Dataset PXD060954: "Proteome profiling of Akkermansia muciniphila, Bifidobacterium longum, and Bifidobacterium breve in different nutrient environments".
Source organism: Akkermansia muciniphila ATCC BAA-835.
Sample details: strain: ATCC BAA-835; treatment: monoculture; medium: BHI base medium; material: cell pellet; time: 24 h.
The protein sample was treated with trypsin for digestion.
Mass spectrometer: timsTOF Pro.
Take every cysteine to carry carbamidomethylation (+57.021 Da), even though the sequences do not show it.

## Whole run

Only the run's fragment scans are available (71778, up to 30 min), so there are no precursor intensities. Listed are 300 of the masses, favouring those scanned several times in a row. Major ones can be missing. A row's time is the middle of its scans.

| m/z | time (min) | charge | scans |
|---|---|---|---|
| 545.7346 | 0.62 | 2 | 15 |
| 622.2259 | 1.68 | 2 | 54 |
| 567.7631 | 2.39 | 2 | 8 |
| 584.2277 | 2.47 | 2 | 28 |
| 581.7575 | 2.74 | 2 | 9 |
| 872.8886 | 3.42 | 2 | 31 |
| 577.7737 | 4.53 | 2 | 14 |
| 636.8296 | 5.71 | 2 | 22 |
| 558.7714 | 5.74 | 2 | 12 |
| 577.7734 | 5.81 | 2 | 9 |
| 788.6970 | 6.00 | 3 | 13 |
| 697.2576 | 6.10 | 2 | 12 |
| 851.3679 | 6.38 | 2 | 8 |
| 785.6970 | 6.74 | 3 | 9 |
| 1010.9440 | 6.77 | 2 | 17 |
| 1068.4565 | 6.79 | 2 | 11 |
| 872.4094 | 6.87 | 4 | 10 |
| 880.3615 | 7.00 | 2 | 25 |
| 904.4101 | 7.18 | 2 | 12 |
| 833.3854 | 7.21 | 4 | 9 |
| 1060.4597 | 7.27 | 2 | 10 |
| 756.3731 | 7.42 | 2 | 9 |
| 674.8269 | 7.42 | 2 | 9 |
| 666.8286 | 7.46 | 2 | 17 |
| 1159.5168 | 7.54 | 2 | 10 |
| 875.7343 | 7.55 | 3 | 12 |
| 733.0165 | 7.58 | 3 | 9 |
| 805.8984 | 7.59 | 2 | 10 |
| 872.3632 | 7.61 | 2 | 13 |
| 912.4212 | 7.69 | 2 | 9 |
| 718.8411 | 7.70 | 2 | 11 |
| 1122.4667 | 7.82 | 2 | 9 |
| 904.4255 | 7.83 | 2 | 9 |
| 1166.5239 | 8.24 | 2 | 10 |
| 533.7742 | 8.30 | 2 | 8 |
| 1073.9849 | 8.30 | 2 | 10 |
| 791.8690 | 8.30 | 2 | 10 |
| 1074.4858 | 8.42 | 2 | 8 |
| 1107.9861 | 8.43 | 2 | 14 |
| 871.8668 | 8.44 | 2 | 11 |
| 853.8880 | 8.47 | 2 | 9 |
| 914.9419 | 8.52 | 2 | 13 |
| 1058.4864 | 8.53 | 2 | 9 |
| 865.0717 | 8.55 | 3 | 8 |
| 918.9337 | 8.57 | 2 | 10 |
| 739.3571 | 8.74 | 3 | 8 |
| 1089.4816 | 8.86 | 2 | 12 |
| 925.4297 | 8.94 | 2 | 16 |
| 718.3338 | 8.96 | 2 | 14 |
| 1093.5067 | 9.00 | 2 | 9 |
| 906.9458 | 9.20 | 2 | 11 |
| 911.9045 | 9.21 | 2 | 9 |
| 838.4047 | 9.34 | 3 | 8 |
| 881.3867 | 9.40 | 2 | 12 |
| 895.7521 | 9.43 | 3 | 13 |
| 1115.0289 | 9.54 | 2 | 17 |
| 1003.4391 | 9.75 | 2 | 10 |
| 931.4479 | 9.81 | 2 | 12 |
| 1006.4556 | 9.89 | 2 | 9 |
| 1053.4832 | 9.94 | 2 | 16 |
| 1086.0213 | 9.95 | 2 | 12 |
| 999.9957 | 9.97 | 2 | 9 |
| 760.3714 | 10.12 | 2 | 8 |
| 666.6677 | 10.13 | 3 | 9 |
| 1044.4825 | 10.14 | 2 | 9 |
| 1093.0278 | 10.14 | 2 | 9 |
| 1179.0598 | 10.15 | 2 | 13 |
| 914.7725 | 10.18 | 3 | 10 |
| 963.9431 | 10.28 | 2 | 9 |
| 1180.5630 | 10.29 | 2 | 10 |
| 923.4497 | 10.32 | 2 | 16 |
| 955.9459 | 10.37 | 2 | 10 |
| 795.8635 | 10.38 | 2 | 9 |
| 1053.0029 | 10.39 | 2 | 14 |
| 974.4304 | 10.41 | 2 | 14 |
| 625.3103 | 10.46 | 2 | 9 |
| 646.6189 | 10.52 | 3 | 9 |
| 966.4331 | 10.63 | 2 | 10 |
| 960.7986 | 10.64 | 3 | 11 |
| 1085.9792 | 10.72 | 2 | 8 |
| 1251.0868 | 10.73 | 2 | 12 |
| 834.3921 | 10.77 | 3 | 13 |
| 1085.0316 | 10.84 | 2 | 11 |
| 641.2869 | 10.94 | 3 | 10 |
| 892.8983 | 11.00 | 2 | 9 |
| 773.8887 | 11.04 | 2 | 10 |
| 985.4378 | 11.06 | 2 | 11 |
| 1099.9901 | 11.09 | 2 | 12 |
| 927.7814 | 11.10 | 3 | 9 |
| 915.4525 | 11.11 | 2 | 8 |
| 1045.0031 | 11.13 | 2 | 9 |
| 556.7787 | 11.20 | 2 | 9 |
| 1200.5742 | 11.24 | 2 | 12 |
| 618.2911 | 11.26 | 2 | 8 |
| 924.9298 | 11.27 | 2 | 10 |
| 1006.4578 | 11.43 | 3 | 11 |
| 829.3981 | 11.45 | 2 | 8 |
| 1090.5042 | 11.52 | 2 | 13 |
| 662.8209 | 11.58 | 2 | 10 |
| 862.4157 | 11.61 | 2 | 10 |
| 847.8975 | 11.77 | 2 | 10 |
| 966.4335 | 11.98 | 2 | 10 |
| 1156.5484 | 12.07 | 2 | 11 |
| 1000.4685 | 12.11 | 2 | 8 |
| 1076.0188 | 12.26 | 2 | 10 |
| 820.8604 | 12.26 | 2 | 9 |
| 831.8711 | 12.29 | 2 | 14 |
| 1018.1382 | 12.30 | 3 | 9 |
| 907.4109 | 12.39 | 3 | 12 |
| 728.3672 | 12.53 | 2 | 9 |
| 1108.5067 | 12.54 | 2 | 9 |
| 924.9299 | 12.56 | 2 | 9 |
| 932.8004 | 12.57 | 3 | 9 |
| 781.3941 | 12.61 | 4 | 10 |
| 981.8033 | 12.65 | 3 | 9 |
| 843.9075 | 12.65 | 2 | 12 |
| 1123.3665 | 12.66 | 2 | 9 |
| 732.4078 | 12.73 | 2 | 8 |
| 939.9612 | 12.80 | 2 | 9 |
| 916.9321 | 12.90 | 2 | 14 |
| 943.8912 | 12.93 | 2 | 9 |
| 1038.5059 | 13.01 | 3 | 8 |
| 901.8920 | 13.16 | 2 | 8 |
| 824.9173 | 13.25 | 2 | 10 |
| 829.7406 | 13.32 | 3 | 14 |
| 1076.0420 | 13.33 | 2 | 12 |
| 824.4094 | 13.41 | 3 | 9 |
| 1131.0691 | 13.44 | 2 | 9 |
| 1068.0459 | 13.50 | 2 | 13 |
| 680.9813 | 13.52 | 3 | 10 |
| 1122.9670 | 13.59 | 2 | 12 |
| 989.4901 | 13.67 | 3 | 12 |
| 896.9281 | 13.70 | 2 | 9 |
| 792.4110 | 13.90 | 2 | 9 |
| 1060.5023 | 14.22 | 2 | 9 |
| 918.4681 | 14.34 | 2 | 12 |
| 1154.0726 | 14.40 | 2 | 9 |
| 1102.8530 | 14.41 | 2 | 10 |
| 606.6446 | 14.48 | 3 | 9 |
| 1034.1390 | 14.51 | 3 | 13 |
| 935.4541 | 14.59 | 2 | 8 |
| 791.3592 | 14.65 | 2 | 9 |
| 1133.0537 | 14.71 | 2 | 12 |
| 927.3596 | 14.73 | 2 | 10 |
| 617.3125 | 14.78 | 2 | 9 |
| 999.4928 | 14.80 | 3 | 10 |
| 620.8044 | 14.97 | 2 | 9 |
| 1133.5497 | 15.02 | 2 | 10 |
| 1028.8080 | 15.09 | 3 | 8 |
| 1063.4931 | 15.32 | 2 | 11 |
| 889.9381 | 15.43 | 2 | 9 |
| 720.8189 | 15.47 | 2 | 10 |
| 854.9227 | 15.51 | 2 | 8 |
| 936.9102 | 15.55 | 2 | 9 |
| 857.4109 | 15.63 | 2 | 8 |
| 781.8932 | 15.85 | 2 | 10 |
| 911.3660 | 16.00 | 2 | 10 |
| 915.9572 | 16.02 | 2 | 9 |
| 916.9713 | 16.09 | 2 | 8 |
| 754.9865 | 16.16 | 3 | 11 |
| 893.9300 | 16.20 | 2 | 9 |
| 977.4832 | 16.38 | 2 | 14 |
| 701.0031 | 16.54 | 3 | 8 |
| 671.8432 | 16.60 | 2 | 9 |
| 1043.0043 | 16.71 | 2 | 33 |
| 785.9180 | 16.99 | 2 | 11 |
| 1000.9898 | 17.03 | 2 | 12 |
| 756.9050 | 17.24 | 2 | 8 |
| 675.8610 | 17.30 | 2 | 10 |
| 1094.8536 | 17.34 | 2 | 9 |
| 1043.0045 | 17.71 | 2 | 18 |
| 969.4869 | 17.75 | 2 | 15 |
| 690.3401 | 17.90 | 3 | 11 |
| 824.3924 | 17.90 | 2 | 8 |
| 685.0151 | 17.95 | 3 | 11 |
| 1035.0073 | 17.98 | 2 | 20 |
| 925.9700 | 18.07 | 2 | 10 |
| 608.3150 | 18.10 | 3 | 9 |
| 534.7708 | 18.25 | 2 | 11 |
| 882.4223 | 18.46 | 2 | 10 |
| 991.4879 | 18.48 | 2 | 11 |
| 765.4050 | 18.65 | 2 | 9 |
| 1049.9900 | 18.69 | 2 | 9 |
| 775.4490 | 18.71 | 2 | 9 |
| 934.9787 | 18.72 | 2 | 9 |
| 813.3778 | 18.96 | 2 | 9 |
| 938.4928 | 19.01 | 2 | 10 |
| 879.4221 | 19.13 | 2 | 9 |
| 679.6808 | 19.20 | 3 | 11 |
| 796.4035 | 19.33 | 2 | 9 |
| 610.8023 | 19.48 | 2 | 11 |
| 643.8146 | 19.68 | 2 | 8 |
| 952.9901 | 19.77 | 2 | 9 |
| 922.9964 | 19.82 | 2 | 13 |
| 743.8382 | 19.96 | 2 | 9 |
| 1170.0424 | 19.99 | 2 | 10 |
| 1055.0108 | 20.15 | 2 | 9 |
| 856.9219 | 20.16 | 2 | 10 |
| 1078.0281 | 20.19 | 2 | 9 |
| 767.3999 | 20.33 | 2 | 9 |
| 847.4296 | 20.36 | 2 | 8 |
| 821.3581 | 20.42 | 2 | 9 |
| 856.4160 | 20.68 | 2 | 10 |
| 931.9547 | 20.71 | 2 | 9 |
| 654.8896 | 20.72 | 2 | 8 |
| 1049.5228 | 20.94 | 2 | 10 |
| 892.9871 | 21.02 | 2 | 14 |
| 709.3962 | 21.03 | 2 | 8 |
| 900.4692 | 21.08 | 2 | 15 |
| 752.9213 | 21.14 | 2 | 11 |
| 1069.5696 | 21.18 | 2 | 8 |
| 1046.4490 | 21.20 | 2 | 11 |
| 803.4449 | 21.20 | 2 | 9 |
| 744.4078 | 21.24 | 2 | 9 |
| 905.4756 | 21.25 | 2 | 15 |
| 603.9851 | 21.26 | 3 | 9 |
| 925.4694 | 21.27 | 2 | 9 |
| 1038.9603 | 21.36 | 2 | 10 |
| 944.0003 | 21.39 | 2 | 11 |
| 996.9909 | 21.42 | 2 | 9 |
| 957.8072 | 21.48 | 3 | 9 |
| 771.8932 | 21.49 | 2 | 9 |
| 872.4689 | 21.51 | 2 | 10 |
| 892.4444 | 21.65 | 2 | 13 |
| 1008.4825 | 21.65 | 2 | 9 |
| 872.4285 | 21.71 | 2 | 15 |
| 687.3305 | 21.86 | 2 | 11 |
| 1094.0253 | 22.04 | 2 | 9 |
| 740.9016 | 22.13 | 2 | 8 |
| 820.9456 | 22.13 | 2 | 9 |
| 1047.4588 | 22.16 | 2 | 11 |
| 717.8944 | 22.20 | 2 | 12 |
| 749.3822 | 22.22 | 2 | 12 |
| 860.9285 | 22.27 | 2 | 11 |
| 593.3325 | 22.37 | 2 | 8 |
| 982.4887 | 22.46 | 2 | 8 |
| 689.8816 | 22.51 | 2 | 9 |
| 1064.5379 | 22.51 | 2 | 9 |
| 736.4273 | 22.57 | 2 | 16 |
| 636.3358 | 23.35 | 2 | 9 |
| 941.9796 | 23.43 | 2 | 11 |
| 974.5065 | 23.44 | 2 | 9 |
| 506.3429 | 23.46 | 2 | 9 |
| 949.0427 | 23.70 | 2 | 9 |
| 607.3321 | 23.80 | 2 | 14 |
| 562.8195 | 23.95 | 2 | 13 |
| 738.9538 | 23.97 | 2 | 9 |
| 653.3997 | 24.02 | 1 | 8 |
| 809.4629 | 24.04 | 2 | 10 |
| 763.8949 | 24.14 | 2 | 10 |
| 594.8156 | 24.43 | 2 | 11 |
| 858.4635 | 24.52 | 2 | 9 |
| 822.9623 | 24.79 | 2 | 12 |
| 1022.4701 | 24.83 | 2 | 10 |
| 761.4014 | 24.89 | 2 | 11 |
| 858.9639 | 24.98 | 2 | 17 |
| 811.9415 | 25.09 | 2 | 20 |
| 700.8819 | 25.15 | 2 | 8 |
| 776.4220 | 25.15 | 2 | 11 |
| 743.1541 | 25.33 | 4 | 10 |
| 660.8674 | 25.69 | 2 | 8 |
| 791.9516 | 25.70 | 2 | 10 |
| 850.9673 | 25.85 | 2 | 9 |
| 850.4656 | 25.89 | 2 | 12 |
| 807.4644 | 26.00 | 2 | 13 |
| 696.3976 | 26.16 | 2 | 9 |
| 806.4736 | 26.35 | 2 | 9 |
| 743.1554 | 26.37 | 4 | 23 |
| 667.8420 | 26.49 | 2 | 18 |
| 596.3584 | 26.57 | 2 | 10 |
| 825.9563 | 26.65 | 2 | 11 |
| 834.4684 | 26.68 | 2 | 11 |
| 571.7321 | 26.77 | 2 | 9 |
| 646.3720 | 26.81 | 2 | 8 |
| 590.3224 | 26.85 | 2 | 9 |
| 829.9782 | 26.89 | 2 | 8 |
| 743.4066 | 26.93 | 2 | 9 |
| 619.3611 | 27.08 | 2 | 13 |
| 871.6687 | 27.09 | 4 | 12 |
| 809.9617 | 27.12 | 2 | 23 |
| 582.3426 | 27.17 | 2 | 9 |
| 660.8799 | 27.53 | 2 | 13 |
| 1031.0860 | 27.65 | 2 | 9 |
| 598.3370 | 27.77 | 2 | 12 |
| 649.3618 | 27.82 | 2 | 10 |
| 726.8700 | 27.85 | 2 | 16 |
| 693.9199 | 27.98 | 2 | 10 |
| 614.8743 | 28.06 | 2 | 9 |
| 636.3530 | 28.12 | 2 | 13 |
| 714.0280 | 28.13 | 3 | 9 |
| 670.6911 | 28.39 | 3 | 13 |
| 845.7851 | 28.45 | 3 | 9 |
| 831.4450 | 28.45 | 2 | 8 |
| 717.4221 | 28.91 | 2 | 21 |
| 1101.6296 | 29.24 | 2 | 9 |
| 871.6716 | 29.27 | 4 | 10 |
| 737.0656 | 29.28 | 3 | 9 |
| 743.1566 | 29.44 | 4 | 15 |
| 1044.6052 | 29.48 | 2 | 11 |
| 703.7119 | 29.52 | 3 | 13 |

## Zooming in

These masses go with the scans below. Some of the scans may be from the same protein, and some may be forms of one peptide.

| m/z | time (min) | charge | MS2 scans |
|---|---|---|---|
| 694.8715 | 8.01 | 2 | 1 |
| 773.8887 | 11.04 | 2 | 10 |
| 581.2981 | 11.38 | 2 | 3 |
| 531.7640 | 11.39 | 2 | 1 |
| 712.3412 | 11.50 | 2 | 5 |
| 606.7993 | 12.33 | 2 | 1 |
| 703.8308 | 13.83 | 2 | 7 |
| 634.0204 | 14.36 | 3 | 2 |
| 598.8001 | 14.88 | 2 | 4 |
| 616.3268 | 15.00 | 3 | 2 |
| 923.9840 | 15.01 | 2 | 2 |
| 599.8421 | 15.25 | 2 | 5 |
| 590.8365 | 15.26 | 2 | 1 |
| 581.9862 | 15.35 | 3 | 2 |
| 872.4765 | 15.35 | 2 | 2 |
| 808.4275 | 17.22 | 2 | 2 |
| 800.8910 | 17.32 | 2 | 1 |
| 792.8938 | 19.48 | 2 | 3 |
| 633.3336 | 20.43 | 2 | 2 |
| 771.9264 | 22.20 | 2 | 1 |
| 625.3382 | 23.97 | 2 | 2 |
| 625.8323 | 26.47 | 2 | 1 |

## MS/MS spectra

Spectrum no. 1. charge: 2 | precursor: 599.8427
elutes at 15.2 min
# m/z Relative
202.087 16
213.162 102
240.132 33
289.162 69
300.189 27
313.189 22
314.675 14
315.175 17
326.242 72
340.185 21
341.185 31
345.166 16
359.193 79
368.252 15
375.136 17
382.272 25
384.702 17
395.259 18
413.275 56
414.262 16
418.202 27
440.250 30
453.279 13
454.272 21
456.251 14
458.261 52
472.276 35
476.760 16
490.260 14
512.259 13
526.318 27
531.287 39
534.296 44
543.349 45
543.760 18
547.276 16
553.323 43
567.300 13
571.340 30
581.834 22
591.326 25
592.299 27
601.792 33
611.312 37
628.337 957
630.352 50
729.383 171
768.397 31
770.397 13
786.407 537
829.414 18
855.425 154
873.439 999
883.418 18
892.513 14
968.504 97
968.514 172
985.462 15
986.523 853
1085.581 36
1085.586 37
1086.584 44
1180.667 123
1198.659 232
Explained peaks: 213.162 b2, 289.162 y2, 300.189 int VLS, 314.675 y5^2, 326.242 b3, 340.185 int PIE, 359.193 int LSGT, 384.702 y7-H2O^2, 395.259 b4-H2O, 413.275 b4, 418.202 y3, 531.287 y4, 534.296 y10-H2O^2, 543.349 a6, 571.340 b6, 591.326 precursor-NH3^2, 611.312 y5-NH3, 628.337 y5, 729.383 y6, 768.397 y7-H2O, 786.407 y7, 855.425 y8-H2O, 873.439 y8, 892.513 b9-H2O, 968.514 y9-H2O, 986.523 y9, 1085.586 y10, 1086.584 y10 isotope
Putative peptide: LVLSGTPIENR, very strong
Protein: Non-specific serine/threonine protein kinase (Amuc_1769, B2UMN1)

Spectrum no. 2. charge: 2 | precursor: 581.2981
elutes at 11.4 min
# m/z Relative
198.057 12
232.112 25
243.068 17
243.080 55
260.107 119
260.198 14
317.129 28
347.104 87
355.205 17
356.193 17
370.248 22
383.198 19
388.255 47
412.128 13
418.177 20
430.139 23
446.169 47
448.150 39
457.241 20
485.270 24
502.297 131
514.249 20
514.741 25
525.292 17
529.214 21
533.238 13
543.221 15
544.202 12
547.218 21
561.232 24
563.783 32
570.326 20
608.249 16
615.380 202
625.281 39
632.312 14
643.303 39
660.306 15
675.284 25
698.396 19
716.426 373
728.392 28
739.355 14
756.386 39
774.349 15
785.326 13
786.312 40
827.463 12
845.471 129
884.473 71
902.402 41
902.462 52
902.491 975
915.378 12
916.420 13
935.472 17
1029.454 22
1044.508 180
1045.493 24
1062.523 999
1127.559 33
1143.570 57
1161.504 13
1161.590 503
Explained peaks: 232.112 a2, 260.107 b2, 260.198 y2, 317.129 b3, 347.104 int CGE, 356.193 int LNQ, 388.255 y3, 418.177 a4, 446.169 b4, 448.150 int CGET, 457.241 int TLNQ, 485.270 y4-NH3, 502.297 y4, 547.218 b5, 615.380 y5, 660.306 b6, 716.426 y6, 774.349 b7, 827.463 y7-H2O, 845.471 y7, 902.402 b8, 902.491 y8, 1044.508 y9-H2O, 1045.493 y9-NH3, 1062.523 y9, 1161.590 precursor
Putative peptide: VCGETLNQIK, very strong
Protein: Non-specific serine/threonine protein kinase (Amuc_1769, B2UMN1)

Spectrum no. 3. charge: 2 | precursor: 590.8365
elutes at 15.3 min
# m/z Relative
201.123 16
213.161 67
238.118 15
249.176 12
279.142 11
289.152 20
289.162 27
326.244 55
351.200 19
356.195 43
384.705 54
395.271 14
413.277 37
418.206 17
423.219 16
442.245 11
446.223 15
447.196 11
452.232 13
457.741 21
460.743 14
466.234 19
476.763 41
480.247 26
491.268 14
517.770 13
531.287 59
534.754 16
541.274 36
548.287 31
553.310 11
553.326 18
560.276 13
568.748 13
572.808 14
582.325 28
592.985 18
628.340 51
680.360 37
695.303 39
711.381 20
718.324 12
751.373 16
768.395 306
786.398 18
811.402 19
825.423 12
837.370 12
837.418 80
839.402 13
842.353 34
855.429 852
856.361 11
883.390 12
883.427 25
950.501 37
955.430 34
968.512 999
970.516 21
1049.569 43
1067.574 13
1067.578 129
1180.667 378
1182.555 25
Compared with scan 1, this peptide measures about 18.01 Da lighter. Shared peaks include scan 1's b2, b3, b4, y2, y3, y4 and y5. Moved by the same mass: that scan's b6 to 553.326, y6 to 711.381, y7 to 768.395, y8 to 855.429, y9 to 968.512.
Explained peaks: 201.123 int LS, 213.161 b2, 238.118 int GT[Dehydrated]P, 289.162 y2, 326.244 b3, 351.200 int GT[Dehydrated]PI, 356.195 y6^2, 384.705 y7^2, 395.271 b4-H2O, 413.277 b4, 418.206 y3, 531.287 y4, 553.326 b6, 582.325 precursor-NH3^2, 628.340 y5, 711.381 y6, 751.373 y7-NH3, 768.395 y7, 837.418 y8-H2O, 855.429 y8, 950.501 y9-H2O, 968.512 y9, 1049.569 y10-H2O, 1067.578 y10, 1180.667 precursor
Putative peptide: LVLSGT[Dehydrated]PIENR, strong
Protein: Non-specific serine/threonine protein kinase (Amuc_1769, B2UMN1)

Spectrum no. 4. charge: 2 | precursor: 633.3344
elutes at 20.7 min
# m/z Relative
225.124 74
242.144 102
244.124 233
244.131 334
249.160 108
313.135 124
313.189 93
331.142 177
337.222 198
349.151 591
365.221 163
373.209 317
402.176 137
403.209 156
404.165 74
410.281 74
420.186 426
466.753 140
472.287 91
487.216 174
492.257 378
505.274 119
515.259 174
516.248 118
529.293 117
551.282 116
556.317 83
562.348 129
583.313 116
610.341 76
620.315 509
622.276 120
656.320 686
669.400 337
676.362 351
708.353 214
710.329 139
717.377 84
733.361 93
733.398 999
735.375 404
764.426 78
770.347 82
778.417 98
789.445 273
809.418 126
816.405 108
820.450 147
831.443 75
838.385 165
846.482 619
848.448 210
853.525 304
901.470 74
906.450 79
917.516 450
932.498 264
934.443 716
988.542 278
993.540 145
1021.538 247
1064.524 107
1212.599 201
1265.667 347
Explained peaks: 331.142 b3-H2O, 349.151 b3, 402.176 b4-H2O, 420.186 b4, 492.257 y4, 515.259 b5-H2O, 516.248 b5-NH3, 556.317 y5-CH4SO, 620.315 y5, 669.400 y6-CH4SO, 733.398 y6, 846.482 y7, 853.525 y8-CH4SO, 917.516 y8, 1265.667 precursor
Putative peptide: NSFAILQGLM[Oxidation]R, very strong
Protein: Non-specific serine/threonine protein kinase (Amuc_1769, B2UMN1)
Further peaks fit a co-eluting peptide: YLAQIFGVPEK (2+), giving 373.209 y3, 529.293 y5, 676.362 y6, 789.445 y7, 988.542 y9

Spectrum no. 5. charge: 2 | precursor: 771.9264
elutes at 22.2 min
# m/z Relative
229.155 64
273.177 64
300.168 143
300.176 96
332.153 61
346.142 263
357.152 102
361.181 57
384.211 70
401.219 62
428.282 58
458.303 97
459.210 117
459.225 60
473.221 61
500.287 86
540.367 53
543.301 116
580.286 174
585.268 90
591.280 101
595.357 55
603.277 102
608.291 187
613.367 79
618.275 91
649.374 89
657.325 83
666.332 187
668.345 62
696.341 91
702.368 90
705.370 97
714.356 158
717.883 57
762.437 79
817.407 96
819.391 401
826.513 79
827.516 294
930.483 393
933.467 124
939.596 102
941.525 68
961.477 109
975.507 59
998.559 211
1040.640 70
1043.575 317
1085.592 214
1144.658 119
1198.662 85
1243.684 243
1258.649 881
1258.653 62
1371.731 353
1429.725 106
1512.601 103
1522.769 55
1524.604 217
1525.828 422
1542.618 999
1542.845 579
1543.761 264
Explained peaks: 300.168 b2, 401.219 b3, 500.287 b4, 595.357 b5-H2O, 613.367 b5, 702.368 y6, 817.407 y7, 930.483 y8, 1043.575 y9, 1243.684 y11, 1542.845 precursor
Putative peptide: WLTVILDEGQQIK, strong
Protein: Non-specific serine/threonine protein kinase (Amuc_1769, B2UMN1)
Further peaks fit a co-eluting peptide: DMVLSGPDGTIGLLR (2+), giving 346.142 b3, 459.225 b4, 603.277 b6, 998.559 y10, 1085.592 y11

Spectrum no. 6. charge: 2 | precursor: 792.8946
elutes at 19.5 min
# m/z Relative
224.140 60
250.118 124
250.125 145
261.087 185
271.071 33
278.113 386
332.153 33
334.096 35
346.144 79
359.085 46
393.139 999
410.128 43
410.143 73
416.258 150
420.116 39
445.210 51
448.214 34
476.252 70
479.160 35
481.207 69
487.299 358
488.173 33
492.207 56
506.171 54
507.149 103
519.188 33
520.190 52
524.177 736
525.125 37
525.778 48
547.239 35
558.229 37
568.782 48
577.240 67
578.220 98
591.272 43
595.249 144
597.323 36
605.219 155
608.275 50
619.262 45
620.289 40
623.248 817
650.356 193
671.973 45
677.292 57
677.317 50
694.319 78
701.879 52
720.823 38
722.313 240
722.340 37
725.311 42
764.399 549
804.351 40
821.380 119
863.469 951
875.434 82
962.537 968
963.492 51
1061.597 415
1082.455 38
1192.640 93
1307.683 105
Explained peaks: 250.118 a2, 261.087 b2-NH3, 278.113 b2, 346.144 int DMV, 393.139 b3, 416.258 y3, 445.210 int DMVV, 448.214 int VNYA, 487.299 y4, 506.171 b4-H2O, 507.149 b4-NH3, 524.177 b4, 595.249 a5, 623.248 b5, 650.356 y5, 694.319 a6, 722.313 b6, 764.399 y6, 804.351 b7-NH3, 821.380 b7, 863.469 y7, 962.537 y8, 1061.597 y9, 1192.640 y10, 1307.683 y11
Putative peptide: NYDMVVVNYAQLR, very strong
Protein: Non-specific serine/threonine protein kinase (Amuc_1769, B2UMN1)

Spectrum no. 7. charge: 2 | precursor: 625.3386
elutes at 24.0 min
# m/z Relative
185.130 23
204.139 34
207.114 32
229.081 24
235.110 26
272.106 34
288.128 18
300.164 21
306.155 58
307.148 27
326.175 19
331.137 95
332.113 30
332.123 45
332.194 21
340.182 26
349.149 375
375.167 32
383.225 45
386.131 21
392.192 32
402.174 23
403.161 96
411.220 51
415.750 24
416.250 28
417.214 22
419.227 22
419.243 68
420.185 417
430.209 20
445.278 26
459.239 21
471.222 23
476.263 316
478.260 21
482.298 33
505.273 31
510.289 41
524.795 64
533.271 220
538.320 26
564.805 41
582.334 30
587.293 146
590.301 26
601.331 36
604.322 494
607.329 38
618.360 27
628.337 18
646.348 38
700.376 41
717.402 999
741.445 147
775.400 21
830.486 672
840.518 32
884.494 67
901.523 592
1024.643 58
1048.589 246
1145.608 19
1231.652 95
Relative to scan 4, the neutral mass is about 15.99 Da lighter. Recurring here: that scan's b3 and b4. Shifted by that mass: that scan's y4 to 476.263, y5 to 604.322, y6 to 717.402, y7 to 830.486, y8 to 901.523.
Explained peaks: 306.155 y2, 331.137 b3-H2O, 332.123 b3-NH3, 332.194 int FAI, 349.149 b3, 392.192 a4, 402.174 b4-H2O, 403.161 b4-NH3, 415.750 y7^2, 419.227 int SFAI, 419.243 y3, 420.185 b4, 430.209 int QGLM, 445.278 int FAIL, 459.239 y4-NH3, 476.263 y4, 505.273 a5, 524.795 y9^2, 533.271 b5, 587.293 y5-NH3, 604.322 y5, 618.360 a6, 628.337 b6-H2O, 646.348 b6, 700.376 y6-NH3, 717.402 y6, 830.486 y7, 884.494 y8-NH3, 901.523 y8, 1048.589 y9
Putative peptide: NSFAILQGLMR, very strong
Protein: Non-specific serine/threonine protein kinase (Amuc_1769, B2UMN1)

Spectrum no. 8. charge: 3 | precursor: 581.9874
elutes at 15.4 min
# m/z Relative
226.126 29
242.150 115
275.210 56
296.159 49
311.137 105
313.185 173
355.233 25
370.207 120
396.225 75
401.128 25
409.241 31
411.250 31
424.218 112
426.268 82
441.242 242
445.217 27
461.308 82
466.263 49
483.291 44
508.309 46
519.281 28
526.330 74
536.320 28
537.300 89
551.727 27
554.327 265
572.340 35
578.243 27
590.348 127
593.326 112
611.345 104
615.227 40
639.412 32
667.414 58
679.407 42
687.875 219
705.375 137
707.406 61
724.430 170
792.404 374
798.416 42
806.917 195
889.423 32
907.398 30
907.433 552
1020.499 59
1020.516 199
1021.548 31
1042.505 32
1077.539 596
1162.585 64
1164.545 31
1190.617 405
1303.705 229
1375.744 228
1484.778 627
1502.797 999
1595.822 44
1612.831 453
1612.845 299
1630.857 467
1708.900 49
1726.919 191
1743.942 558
Explained peaks: 242.150 b2, 275.210 y2, 313.185 int QAL, 355.233 int ALLG, 370.207 b3, 424.218 b4-NH3, 426.268 int QALL, 441.242 b4, 445.217 y8-H2O^2, 461.308 y4, 526.330 a5, 536.320 b5-H2O, 537.300 b5-NH3, 554.327 b5, 572.340 y5-H2O, 590.348 y5, 639.412 a6, 667.414 b6, 687.875 y13^2, 705.375 y6, 707.406 b7-NH3, 724.430 b7, 792.404 y7, 889.423 y8-H2O, 907.433 y8, 1020.516 y9, 1077.539 y10, 1190.617 y11, 1303.705 y12, 1484.778 y14-H2O, 1502.797 y14, 1612.845 y15-H2O, 1630.857 y15, 1743.942 precursor
Putative peptide: IQQALLGLDSDESVKK, very strong
Protein: Non-specific serine/threonine protein kinase (Amuc_1769, B2UMN1)

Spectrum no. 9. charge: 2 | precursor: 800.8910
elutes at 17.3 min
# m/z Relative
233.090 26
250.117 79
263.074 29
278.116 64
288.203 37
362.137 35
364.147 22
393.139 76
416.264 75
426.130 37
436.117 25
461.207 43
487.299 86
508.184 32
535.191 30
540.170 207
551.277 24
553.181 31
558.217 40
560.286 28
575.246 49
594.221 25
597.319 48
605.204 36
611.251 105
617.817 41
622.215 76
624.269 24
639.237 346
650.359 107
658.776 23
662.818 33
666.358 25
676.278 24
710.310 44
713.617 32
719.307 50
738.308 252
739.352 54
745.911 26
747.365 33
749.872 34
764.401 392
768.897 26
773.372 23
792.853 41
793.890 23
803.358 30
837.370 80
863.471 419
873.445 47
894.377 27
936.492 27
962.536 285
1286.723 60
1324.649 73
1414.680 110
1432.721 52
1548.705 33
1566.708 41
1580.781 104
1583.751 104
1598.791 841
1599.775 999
Relative to scan 6, the neutral mass is about 15.99 Da heavier. Recurring here: that scan's b2, b3, y3, y4, y5, y6, y7 and y8. Shifted by that mass: that scan's b4 to 540.170, b5 to 639.237, b6 to 738.308, b7 to 837.370.
Explained peaks: 250.117 a2, 278.116 b2, 288.203 y2, 362.137 int DM[Oxidation]V, 393.139 b3, 416.264 y3, 426.130 int YDM[Oxidation], 461.207 int DM[Oxidation]VV, 487.299 y4, 540.170 b4, 575.246 b5-CH4SO, 611.251 a5, 622.215 b5-NH3, 639.237 b5, 650.359 y5, 710.310 a6, 738.308 b6, 747.365 y6-NH3, 764.401 y6, 837.370 b7, 863.471 y7, 962.536 y8
Putative peptide: NYDM[Oxidation]VVVNYAQLR, very strong
Protein: Non-specific serine/threonine protein kinase (Amuc_1769, B2UMN1)

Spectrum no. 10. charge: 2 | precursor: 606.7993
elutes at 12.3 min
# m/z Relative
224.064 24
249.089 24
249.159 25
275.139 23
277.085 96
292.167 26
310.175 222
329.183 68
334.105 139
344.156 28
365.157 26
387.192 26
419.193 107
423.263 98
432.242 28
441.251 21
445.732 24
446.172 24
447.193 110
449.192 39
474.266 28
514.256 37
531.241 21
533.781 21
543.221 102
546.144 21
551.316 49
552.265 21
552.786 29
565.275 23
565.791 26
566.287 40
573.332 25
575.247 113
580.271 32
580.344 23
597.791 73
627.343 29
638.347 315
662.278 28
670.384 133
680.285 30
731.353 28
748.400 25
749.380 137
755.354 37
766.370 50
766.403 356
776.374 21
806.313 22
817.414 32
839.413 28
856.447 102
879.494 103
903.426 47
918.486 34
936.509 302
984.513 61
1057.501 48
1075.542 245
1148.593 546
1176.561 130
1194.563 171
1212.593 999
Explained peaks: 249.089 a2, 277.085 b2, 292.167 y2-H2O, 310.175 y2, 329.183 int IQS, 334.105 b3, 344.156 int QSQ, 419.193 a4, 423.263 y3, 447.193 b4, 551.316 y4, 575.247 b5, 597.791 precursor-H2O^2, 638.347 y5, 662.278 b6, 748.400 y6-H2O, 749.380 y6-NH3, 766.403 y6, 879.494 y7, 903.426 b8, 936.509 y8, 1212.593 precursor
Putative peptide: M[Oxidation]EGIQSQLYK, very strong
Protein: Non-specific serine/threonine protein kinase (Amuc_1769, B2UMN1)

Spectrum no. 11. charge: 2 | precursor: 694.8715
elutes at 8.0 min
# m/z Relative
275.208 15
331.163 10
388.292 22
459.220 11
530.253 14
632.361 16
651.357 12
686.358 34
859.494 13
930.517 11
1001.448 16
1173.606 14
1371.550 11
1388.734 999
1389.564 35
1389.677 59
Explained peaks: 275.208 y2, 331.163 b3, 388.292 y3, 459.220 b4, 530.253 b5, 632.361 y5, 651.357 y11^2, 686.358 precursor-NH3^2, 859.494 y7, 930.517 y8, 1001.448 b9, 1173.606 y10, 1388.734 precursor
Putative peptide: SKDQANLEDIKK, strong
Protein: Non-specific serine/threonine protein kinase (Amuc_1769, B2UMN1)

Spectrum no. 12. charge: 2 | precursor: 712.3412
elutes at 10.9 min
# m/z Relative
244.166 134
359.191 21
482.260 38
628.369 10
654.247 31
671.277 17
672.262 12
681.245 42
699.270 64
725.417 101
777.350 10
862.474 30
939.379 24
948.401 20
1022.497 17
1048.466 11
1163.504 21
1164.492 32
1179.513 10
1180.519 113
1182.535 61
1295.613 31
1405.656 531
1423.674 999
Explained peaks: 244.166 y2, 359.191 y3, 482.260 int PGLVD, 628.369 y6, 671.277 a5, 699.270 b5, 725.417 y7, 862.474 y8, 948.401 b8-H2O, 1022.497 y9, 1048.466 b9-NH3, 1163.504 b10-NH3, 1180.519 b10, 1182.535 y10, 1295.613 y11, 1423.674 precursor
Putative peptide: QICCHPGLVDPK, very strong
Protein: Non-specific serine/threonine protein kinase (Amuc_1769, B2UMN1)

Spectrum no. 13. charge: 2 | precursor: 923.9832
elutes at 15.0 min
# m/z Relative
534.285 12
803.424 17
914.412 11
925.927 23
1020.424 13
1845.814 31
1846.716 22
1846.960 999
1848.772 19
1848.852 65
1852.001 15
Explained peaks: 534.285 y5, 1846.960 precursor
Putative peptide: LEAENRPLNYLTGQTK, weak
Protein: Non-specific serine/threonine protein kinase (Amuc_1769, B2UMN1), if the peptide is right

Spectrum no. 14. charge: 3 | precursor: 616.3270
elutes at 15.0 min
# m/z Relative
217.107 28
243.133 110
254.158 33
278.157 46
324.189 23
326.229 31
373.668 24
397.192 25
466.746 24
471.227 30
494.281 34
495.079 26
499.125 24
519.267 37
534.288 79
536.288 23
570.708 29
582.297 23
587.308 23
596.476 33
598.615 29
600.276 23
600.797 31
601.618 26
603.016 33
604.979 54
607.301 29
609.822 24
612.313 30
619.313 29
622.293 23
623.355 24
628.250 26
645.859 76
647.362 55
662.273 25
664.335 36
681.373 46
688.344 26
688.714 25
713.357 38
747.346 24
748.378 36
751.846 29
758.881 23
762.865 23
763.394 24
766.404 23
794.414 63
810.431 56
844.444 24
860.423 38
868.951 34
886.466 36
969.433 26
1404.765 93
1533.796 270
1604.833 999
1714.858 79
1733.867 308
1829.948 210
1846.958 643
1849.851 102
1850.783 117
Explained peaks: 243.133 b2, 254.158 int RP, 324.189 y6^2, 397.192 b7-NH3^2, 471.227 int AENR, 519.267 b9^2, 534.288 y5, 600.797 b10^2, 645.859 y11^2, 647.362 y6, 713.357 b6, 758.881 y13-NH3^2, 794.414 y14-NH3^2, 810.431 y7, 1404.765 y12, 1533.796 y13, 1604.833 y14, 1733.867 y15, 1846.958 precursor
Putative peptide: LEAENRPLNYLTGQTK, very strong
Protein: Non-specific serine/threonine protein kinase (Amuc_1769, B2UMN1)

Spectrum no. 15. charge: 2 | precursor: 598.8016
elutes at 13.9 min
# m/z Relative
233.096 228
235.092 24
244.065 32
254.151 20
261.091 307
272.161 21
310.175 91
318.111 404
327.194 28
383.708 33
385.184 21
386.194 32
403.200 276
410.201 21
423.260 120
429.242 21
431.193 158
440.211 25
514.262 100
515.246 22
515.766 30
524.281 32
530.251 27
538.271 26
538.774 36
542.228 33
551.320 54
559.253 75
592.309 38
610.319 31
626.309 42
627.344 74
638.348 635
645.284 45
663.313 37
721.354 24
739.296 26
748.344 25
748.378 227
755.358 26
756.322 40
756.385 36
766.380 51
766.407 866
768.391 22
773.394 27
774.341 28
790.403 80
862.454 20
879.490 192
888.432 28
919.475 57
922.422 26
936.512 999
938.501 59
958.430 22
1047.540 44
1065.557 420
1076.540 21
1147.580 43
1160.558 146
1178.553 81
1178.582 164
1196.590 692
Compared with scan 10, the neutral mass is about 16.00 Da lighter. The peaks in common include scan 10's y2, y3, y4, y5, y6, y7 and y8. Shifted by that mass: that scan's b2 to 261.091, b3 to 318.111, b4 to 431.193, b5 to 559.253.
Explained peaks: 233.096 a2, 261.091 b2, 310.175 y2, 318.111 b3, 383.708 y6^2, 403.200 a4, 423.260 y3, 431.193 b4, 524.281 y9-H2O^2, 542.228 b5-NH3, 551.320 y4, 559.253 b5, 638.348 y5, 766.407 y6, 774.341 b7, 862.454 y7-NH3, 879.490 y7, 919.475 y8-NH3, 936.512 y8, 1047.540 y9-H2O, 1065.557 y9, 1196.590 precursor
Putative peptide: MEGIQSQLYK, very strong
Protein: Non-specific serine/threonine protein kinase (Amuc_1769, B2UMN1)

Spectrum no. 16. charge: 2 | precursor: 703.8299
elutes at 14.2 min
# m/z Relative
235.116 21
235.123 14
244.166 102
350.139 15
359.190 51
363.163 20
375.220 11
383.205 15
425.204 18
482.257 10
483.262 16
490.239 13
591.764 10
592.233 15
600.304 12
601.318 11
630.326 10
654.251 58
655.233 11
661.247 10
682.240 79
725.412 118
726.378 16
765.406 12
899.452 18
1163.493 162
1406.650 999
Relative to scan 12, the neutral mass is about 17.02 Da lighter. Shared peaks include that scan's y2, y3 and y7. Shifted by that mass: scan 12's b5 to 682.240, b10 to 1163.493.
Explained peaks: 244.166 y2, 359.190 y3, 482.257 int PGLVD, 591.764 y10^2, 682.240 b5, 725.412 y7, 1163.493 b10, 1406.650 precursor
Putative peptide: [Gln->pyro-Glu]-QICCHPGLVDPK, strong
Protein: Non-specific serine/threonine protein kinase (Amuc_1769, B2UMN1)

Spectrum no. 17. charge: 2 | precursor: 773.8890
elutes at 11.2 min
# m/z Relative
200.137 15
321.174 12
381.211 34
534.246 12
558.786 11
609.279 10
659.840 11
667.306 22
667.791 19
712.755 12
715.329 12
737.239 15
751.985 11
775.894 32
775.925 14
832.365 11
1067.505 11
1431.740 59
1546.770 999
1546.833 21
Explained peaks: 200.137 y2-H2O, 381.211 y3, 534.246 b9^2, 659.840 y11^2, 1067.505 b9, 1431.740 y12, 1546.770 precursor
Putative peptide: DLPPRTEEEVYAK, strong
Protein: Non-specific serine/threonine protein kinase (Amuc_1769, B2UMN1)

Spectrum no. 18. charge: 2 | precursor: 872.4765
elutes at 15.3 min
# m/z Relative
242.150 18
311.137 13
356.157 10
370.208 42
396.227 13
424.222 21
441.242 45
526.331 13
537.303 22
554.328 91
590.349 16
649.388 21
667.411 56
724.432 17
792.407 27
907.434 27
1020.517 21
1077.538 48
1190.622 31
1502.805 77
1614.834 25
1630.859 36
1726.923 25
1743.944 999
Same neutral mass as scan 8, at another charge and at about the same time. Recurring here: scan 8's y5, y7, y8, y9, y10, y11, y14 and y15.
Explained peaks: 242.150 b2, 370.208 b3, 424.222 b4-NH3, 441.242 b4, 526.331 a5, 537.303 b5-NH3, 554.328 b5, 590.349 y5, 667.411 b6, 724.432 b7, 792.407 y7, 907.434 y8, 1020.517 y9, 1077.538 y10, 1190.622 y11, 1502.805 y14, 1630.859 y15, 1743.944 precursor
Putative peptide: IQQALLGLDSDESVKK, very strong
Protein: Non-specific serine/threonine protein kinase (Amuc_1769, B2UMN1)

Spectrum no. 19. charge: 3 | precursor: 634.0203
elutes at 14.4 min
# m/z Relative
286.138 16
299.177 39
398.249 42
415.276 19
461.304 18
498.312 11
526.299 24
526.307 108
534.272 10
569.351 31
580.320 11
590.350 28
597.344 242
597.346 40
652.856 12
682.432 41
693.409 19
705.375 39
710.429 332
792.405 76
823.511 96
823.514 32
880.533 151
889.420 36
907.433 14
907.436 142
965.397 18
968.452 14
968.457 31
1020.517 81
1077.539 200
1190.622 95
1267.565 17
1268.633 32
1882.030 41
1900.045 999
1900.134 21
Compared with scan 8, the neutral mass is about 156.10 Da heavier. The peaks in common include scan 8's y4, y5, y6, y7, y8, y9, y10 and y11. Shifted by that mass: that scan's b2 to 398.249 (b3 here), b3 to 526.307 (b4 here), b4 to 597.346 (b5 here), b5 to 710.429 (b6 here), b6 to 823.514 (b7 here).
Explained peaks: 286.138 int GLD, 299.177 b5^2, 398.249 b3, 461.304 y4, 498.312 a4, 526.307 b4, 569.351 a5, 580.320 b5-NH3, 590.350 y5, 597.346 b5, 682.432 a6, 693.409 b6-NH3, 705.375 y6, 710.429 b6, 792.405 y7, 823.514 b7, 880.533 b8, 889.420 y8-H2O, 907.436 y8, 1020.517 y9, 1077.539 y10, 1190.622 y11, 1900.045 precursor
Putative peptide: RIQQALLGLDSDESVKK, very strong
Protein: Non-specific serine/threonine protein kinase (Amuc_1769, B2UMN1)

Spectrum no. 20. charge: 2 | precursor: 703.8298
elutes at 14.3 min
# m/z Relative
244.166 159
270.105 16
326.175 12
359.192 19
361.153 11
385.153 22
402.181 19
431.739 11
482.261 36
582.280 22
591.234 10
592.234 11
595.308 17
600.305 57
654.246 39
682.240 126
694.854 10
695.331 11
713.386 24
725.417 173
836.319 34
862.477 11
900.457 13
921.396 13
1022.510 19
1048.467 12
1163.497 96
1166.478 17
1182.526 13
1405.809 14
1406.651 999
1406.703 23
The same precursor as scan 16 and at about the same time. Recurring here: scan 16's b5, b10, y2, y3 and y7.
Explained peaks: 244.166 y2, 359.192 y3, 385.153 b3, 431.739 y8^2, 482.261 int PGLVD, 654.246 a5, 682.240 b5, 725.417 y7, 836.319 b7, 862.477 y8, 1022.510 y9, 1048.467 b9, 1163.497 b10, 1182.526 y10, 1406.651 precursor
Putative peptide: [Gln->pyro-Glu]-QICCHPGLVDPK, very strong
Protein: Non-specific serine/threonine protein kinase (Amuc_1769, B2UMN1)

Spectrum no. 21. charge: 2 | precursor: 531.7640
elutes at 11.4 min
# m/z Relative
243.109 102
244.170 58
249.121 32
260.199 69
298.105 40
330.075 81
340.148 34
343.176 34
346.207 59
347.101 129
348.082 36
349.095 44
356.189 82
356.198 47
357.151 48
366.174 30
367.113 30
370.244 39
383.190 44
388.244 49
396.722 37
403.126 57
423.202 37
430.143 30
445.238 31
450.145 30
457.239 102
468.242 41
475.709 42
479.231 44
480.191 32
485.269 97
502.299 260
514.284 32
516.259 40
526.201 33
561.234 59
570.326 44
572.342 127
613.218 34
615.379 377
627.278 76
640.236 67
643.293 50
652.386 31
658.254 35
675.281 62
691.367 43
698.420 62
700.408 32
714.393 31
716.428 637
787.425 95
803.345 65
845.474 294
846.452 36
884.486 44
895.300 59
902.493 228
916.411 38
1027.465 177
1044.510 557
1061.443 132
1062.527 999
Relative to scan 2, this peptide measures about 99.07 Da lighter. Recurring here: scan 2's y2, y4, y5, y6, y7 and y8. Shifted by that mass: that scan's b4 to 347.101 (b3 here), b6 to 561.234 (b5 here), b7 to 675.281 (b6 here), b8 to 803.345 (b7 here).
Explained peaks: 260.199 y2, 347.101 b3, 370.244 y3-H2O, 430.143 b4-H2O, 457.239 int TLNQ, 485.269 y4-NH3, 502.299 y4, 561.234 b5, 615.379 y5, 658.254 b6-NH3, 675.281 b6, 698.420 y6-H2O, 716.428 y6, 803.345 b7, 845.474 y7, 884.486 y8-H2O, 902.493 y8, 916.411 b8, 1062.527 precursor
Putative peptide: CGETLNQIK, very strong
Protein: Non-specific serine/threonine protein kinase (Amuc_1769, B2UMN1)

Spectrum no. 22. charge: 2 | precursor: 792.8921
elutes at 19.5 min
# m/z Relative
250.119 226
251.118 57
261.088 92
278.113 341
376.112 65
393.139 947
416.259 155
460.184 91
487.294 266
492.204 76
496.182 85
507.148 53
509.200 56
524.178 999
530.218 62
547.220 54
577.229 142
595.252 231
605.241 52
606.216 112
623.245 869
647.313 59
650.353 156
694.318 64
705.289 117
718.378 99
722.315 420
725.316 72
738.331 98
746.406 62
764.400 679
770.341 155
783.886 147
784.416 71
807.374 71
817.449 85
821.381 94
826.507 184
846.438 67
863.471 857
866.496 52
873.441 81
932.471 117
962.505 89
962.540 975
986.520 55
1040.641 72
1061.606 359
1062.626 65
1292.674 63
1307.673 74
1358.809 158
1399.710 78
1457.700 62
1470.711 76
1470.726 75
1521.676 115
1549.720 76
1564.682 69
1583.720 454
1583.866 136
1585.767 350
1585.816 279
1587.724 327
The same precursor as scan 6 and at about the same time. Recurring here: that scan's y3, y4, y5, y6, y7, y8, y9 and y11.
Explained peaks: 250.119 a2, 261.088 b2-NH3, 278.113 b2, 376.112 b3-NH3, 393.139 b3, 416.259 y3, 487.294 y4, 496.182 a4, 507.148 b4-NH3, 509.200 int YDMV, 524.178 b4, 595.252 a5, 605.241 b5-H2O, 606.216 b5-NH3, 623.245 b5, 650.353 y5, 694.318 a6, 705.289 b6-NH3, 722.315 b6, 764.400 y6, 783.886 precursor-H2O^2, 821.381 b7, 846.438 y7-NH3, 863.471 y7, 962.540 y8, 1061.606 y9, 1307.673 y11, 1470.726 y12
Putative peptide: NYDMVVVNYAQLR, very strong
Protein: Non-specific serine/threonine protein kinase (Amuc_1769, B2UMN1)

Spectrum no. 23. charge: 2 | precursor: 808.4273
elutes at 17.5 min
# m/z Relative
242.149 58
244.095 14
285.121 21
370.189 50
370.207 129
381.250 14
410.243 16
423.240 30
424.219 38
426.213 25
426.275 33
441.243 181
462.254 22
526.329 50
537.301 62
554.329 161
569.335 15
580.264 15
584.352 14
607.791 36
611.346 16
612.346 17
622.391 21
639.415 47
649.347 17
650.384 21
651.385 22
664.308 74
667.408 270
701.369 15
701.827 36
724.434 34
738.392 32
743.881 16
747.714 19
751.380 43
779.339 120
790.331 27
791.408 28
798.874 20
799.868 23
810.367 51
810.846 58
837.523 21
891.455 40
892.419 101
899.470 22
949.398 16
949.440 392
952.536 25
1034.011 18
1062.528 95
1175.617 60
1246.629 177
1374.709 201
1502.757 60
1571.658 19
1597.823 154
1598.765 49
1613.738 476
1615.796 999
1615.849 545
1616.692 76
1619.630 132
Against scan 18, this peptide measures about 128.10 Da lighter. The peaks in common include that scan's b2, b3, b4, b5, b6 and b7. Shifted by that mass: that scan's y5 to 462.254 (y4 here), y7 to 664.308 (y6 here), y8 to 779.339 (y7 here), y9 to 892.419 (y8 here), y10 to 949.440 (y9 here).
Explained peaks: 242.149 b2, 370.207 b3, 423.240 b4-H2O, 424.219 b4-NH3, 441.243 b4, 462.254 y4, 526.329 a5, 537.301 b5-NH3, 554.329 b5, 639.415 a6, 650.384 b6-NH3, 664.308 y6, 667.408 b6, 724.434 b7, 779.339 y7, 837.523 b8, 892.419 y8, 949.440 y9, 952.536 b9, 1062.528 y10, 1175.617 y11, 1246.629 y12, 1374.709 y13, 1502.757 y14, 1615.849 precursor
Putative peptide: IQQALLGLDSDESVK, very strong
Protein: Non-specific serine/threonine protein kinase (Amuc_1769, B2UMN1)

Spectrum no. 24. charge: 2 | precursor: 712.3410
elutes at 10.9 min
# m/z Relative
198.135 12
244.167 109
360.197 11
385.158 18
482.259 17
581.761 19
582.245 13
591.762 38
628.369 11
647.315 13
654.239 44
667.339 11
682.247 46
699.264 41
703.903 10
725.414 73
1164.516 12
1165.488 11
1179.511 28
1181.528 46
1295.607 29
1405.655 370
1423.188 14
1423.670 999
The same precursor as scan 12 and at about the same time. Shared peaks include that scan's b5, y2, y6, y7 and y11.
Explained peaks: 244.167 y2, 385.158 b3-NH3, 482.259 int PGLVD, 581.761 b10-H2O^2, 582.245 b10-NH3^2, 591.762 y10^2, 628.369 y6, 682.247 b5-NH3, 699.264 b5, 725.414 y7, 1164.516 y10-H2O, 1165.488 y10-NH3, 1295.607 y11, 1423.670 precursor
Putative peptide: QICCHPGLVDPK, strong
Protein: Non-specific serine/threonine protein kinase (Amuc_1769, B2UMN1)

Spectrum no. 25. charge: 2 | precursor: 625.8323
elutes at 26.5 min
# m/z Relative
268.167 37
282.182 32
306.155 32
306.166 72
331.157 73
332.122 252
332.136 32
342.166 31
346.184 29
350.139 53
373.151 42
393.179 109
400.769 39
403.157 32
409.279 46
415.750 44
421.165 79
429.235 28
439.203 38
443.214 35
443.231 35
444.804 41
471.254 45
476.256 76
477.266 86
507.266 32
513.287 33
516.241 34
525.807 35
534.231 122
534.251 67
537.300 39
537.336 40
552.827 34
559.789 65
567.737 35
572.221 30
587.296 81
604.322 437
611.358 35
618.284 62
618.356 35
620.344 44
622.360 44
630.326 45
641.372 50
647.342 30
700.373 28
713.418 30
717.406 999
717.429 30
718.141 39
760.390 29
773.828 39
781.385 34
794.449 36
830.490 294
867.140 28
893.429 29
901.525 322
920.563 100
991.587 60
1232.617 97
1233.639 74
Against scan 7, this peptide measures about 0.99 Da heavier. Shared peaks include scan 7's y2, y4, y5, y6, y7, y7^2 and y8. Shifted by that mass: that scan's b3 to 350.139, b4 to 421.165, b5 to 534.251, b6 to 647.342.
Explained peaks: 306.155 y2, 332.122 b3-H2O, 350.139 b3, 403.157 b4-H2O, 415.750 y7^2, 421.165 b4, 476.256 y4, 516.241 b5-H2O, 534.251 b5, 587.296 y5-NH3, 604.322 y5, 630.326 b6-NH3, 647.342 b6, 700.373 y6-NH3, 717.406 y6, 830.490 y7, 901.525 y8
Putative peptide: N[Deamidated]SFAILQGLMR, very strong
Protein: Non-specific serine/threonine protein kinase (Amuc_1769, B2UMN1)

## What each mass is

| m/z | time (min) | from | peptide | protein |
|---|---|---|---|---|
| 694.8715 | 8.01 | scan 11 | SKDQANLEDIKK | Non-specific serine/threonine protein kinase (B2UMN1) |
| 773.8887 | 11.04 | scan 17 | DLPPRTEEEVYAK | Non-specific serine/threonine protein kinase (B2UMN1) |
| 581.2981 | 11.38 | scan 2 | VCGETLNQIK | Non-specific serine/threonine protein kinase (B2UMN1) |
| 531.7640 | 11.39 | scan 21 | CGETLNQIK | Non-specific serine/threonine protein kinase (B2UMN1) |
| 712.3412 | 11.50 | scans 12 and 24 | QICCHPGLVDPK | Non-specific serine/threonine protein kinase (B2UMN1) |
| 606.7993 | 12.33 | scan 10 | M[Oxidation]EGIQSQLYK | Non-specific serine/threonine protein kinase (B2UMN1) |
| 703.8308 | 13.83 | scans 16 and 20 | [Gln->pyro-Glu]-QICCHPGLVDPK | Non-specific serine/threonine protein kinase (B2UMN1) |
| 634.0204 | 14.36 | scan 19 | RIQQALLGLDSDESVKK | Non-specific serine/threonine protein kinase (B2UMN1) |
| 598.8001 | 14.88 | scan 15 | MEGIQSQLYK | Non-specific serine/threonine protein kinase (B2UMN1) |
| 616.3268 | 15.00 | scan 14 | LEAENRPLNYLTGQTK | Non-specific serine/threonine protein kinase (B2UMN1) |
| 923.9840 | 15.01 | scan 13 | LEAENRPLNYLTGQTK (uncertain) | Non-specific serine/threonine protein kinase (B2UMN1), if the peptide is right |
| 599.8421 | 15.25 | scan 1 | LVLSGTPIENR | Non-specific serine/threonine protein kinase (B2UMN1) |
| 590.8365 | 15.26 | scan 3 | LVLSGT[Dehydrated]PIENR | Non-specific serine/threonine protein kinase (B2UMN1) |
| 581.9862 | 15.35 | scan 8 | IQQALLGLDSDESVKK | Non-specific serine/threonine protein kinase (B2UMN1) |
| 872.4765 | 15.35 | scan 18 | IQQALLGLDSDESVKK | Non-specific serine/threonine protein kinase (B2UMN1) |
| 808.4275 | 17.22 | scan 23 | IQQALLGLDSDESVK | Non-specific serine/threonine protein kinase (B2UMN1) |
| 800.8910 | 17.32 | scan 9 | NYDM[Oxidation]VVVNYAQLR | Non-specific serine/threonine protein kinase (B2UMN1) |
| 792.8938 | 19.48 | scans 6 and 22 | NYDMVVVNYAQLR | Non-specific serine/threonine protein kinase (B2UMN1) |
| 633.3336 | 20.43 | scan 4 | NSFAILQGLM[Oxidation]R | Non-specific serine/threonine protein kinase (B2UMN1) |
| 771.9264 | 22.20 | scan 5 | WLTVILDEGQQIK | Non-specific serine/threonine protein kinase (B2UMN1) |
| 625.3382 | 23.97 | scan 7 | NSFAILQGLMR | Non-specific serine/threonine protein kinase (B2UMN1) |
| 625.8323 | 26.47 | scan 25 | N[Deamidated]SFAILQGLMR | Non-specific serine/threonine protein kinase (B2UMN1) |

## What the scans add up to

- Scans 1, 2, 3, 4, 5, 6, 7, 8, 9, 10, 11, 12, 14, 15, 16, 17, 18, 19, 20, 21, 22, 23, 24 and 25: 14 peptides of Non-specific serine/threonine protein kinase (Amuc_1769, B2UMN1). These scans cover residues 791-838, 857-867, 924-946, 951-978, 981-992 and 1035-1050 of its 1171 residues. Scan 13 may belong here too.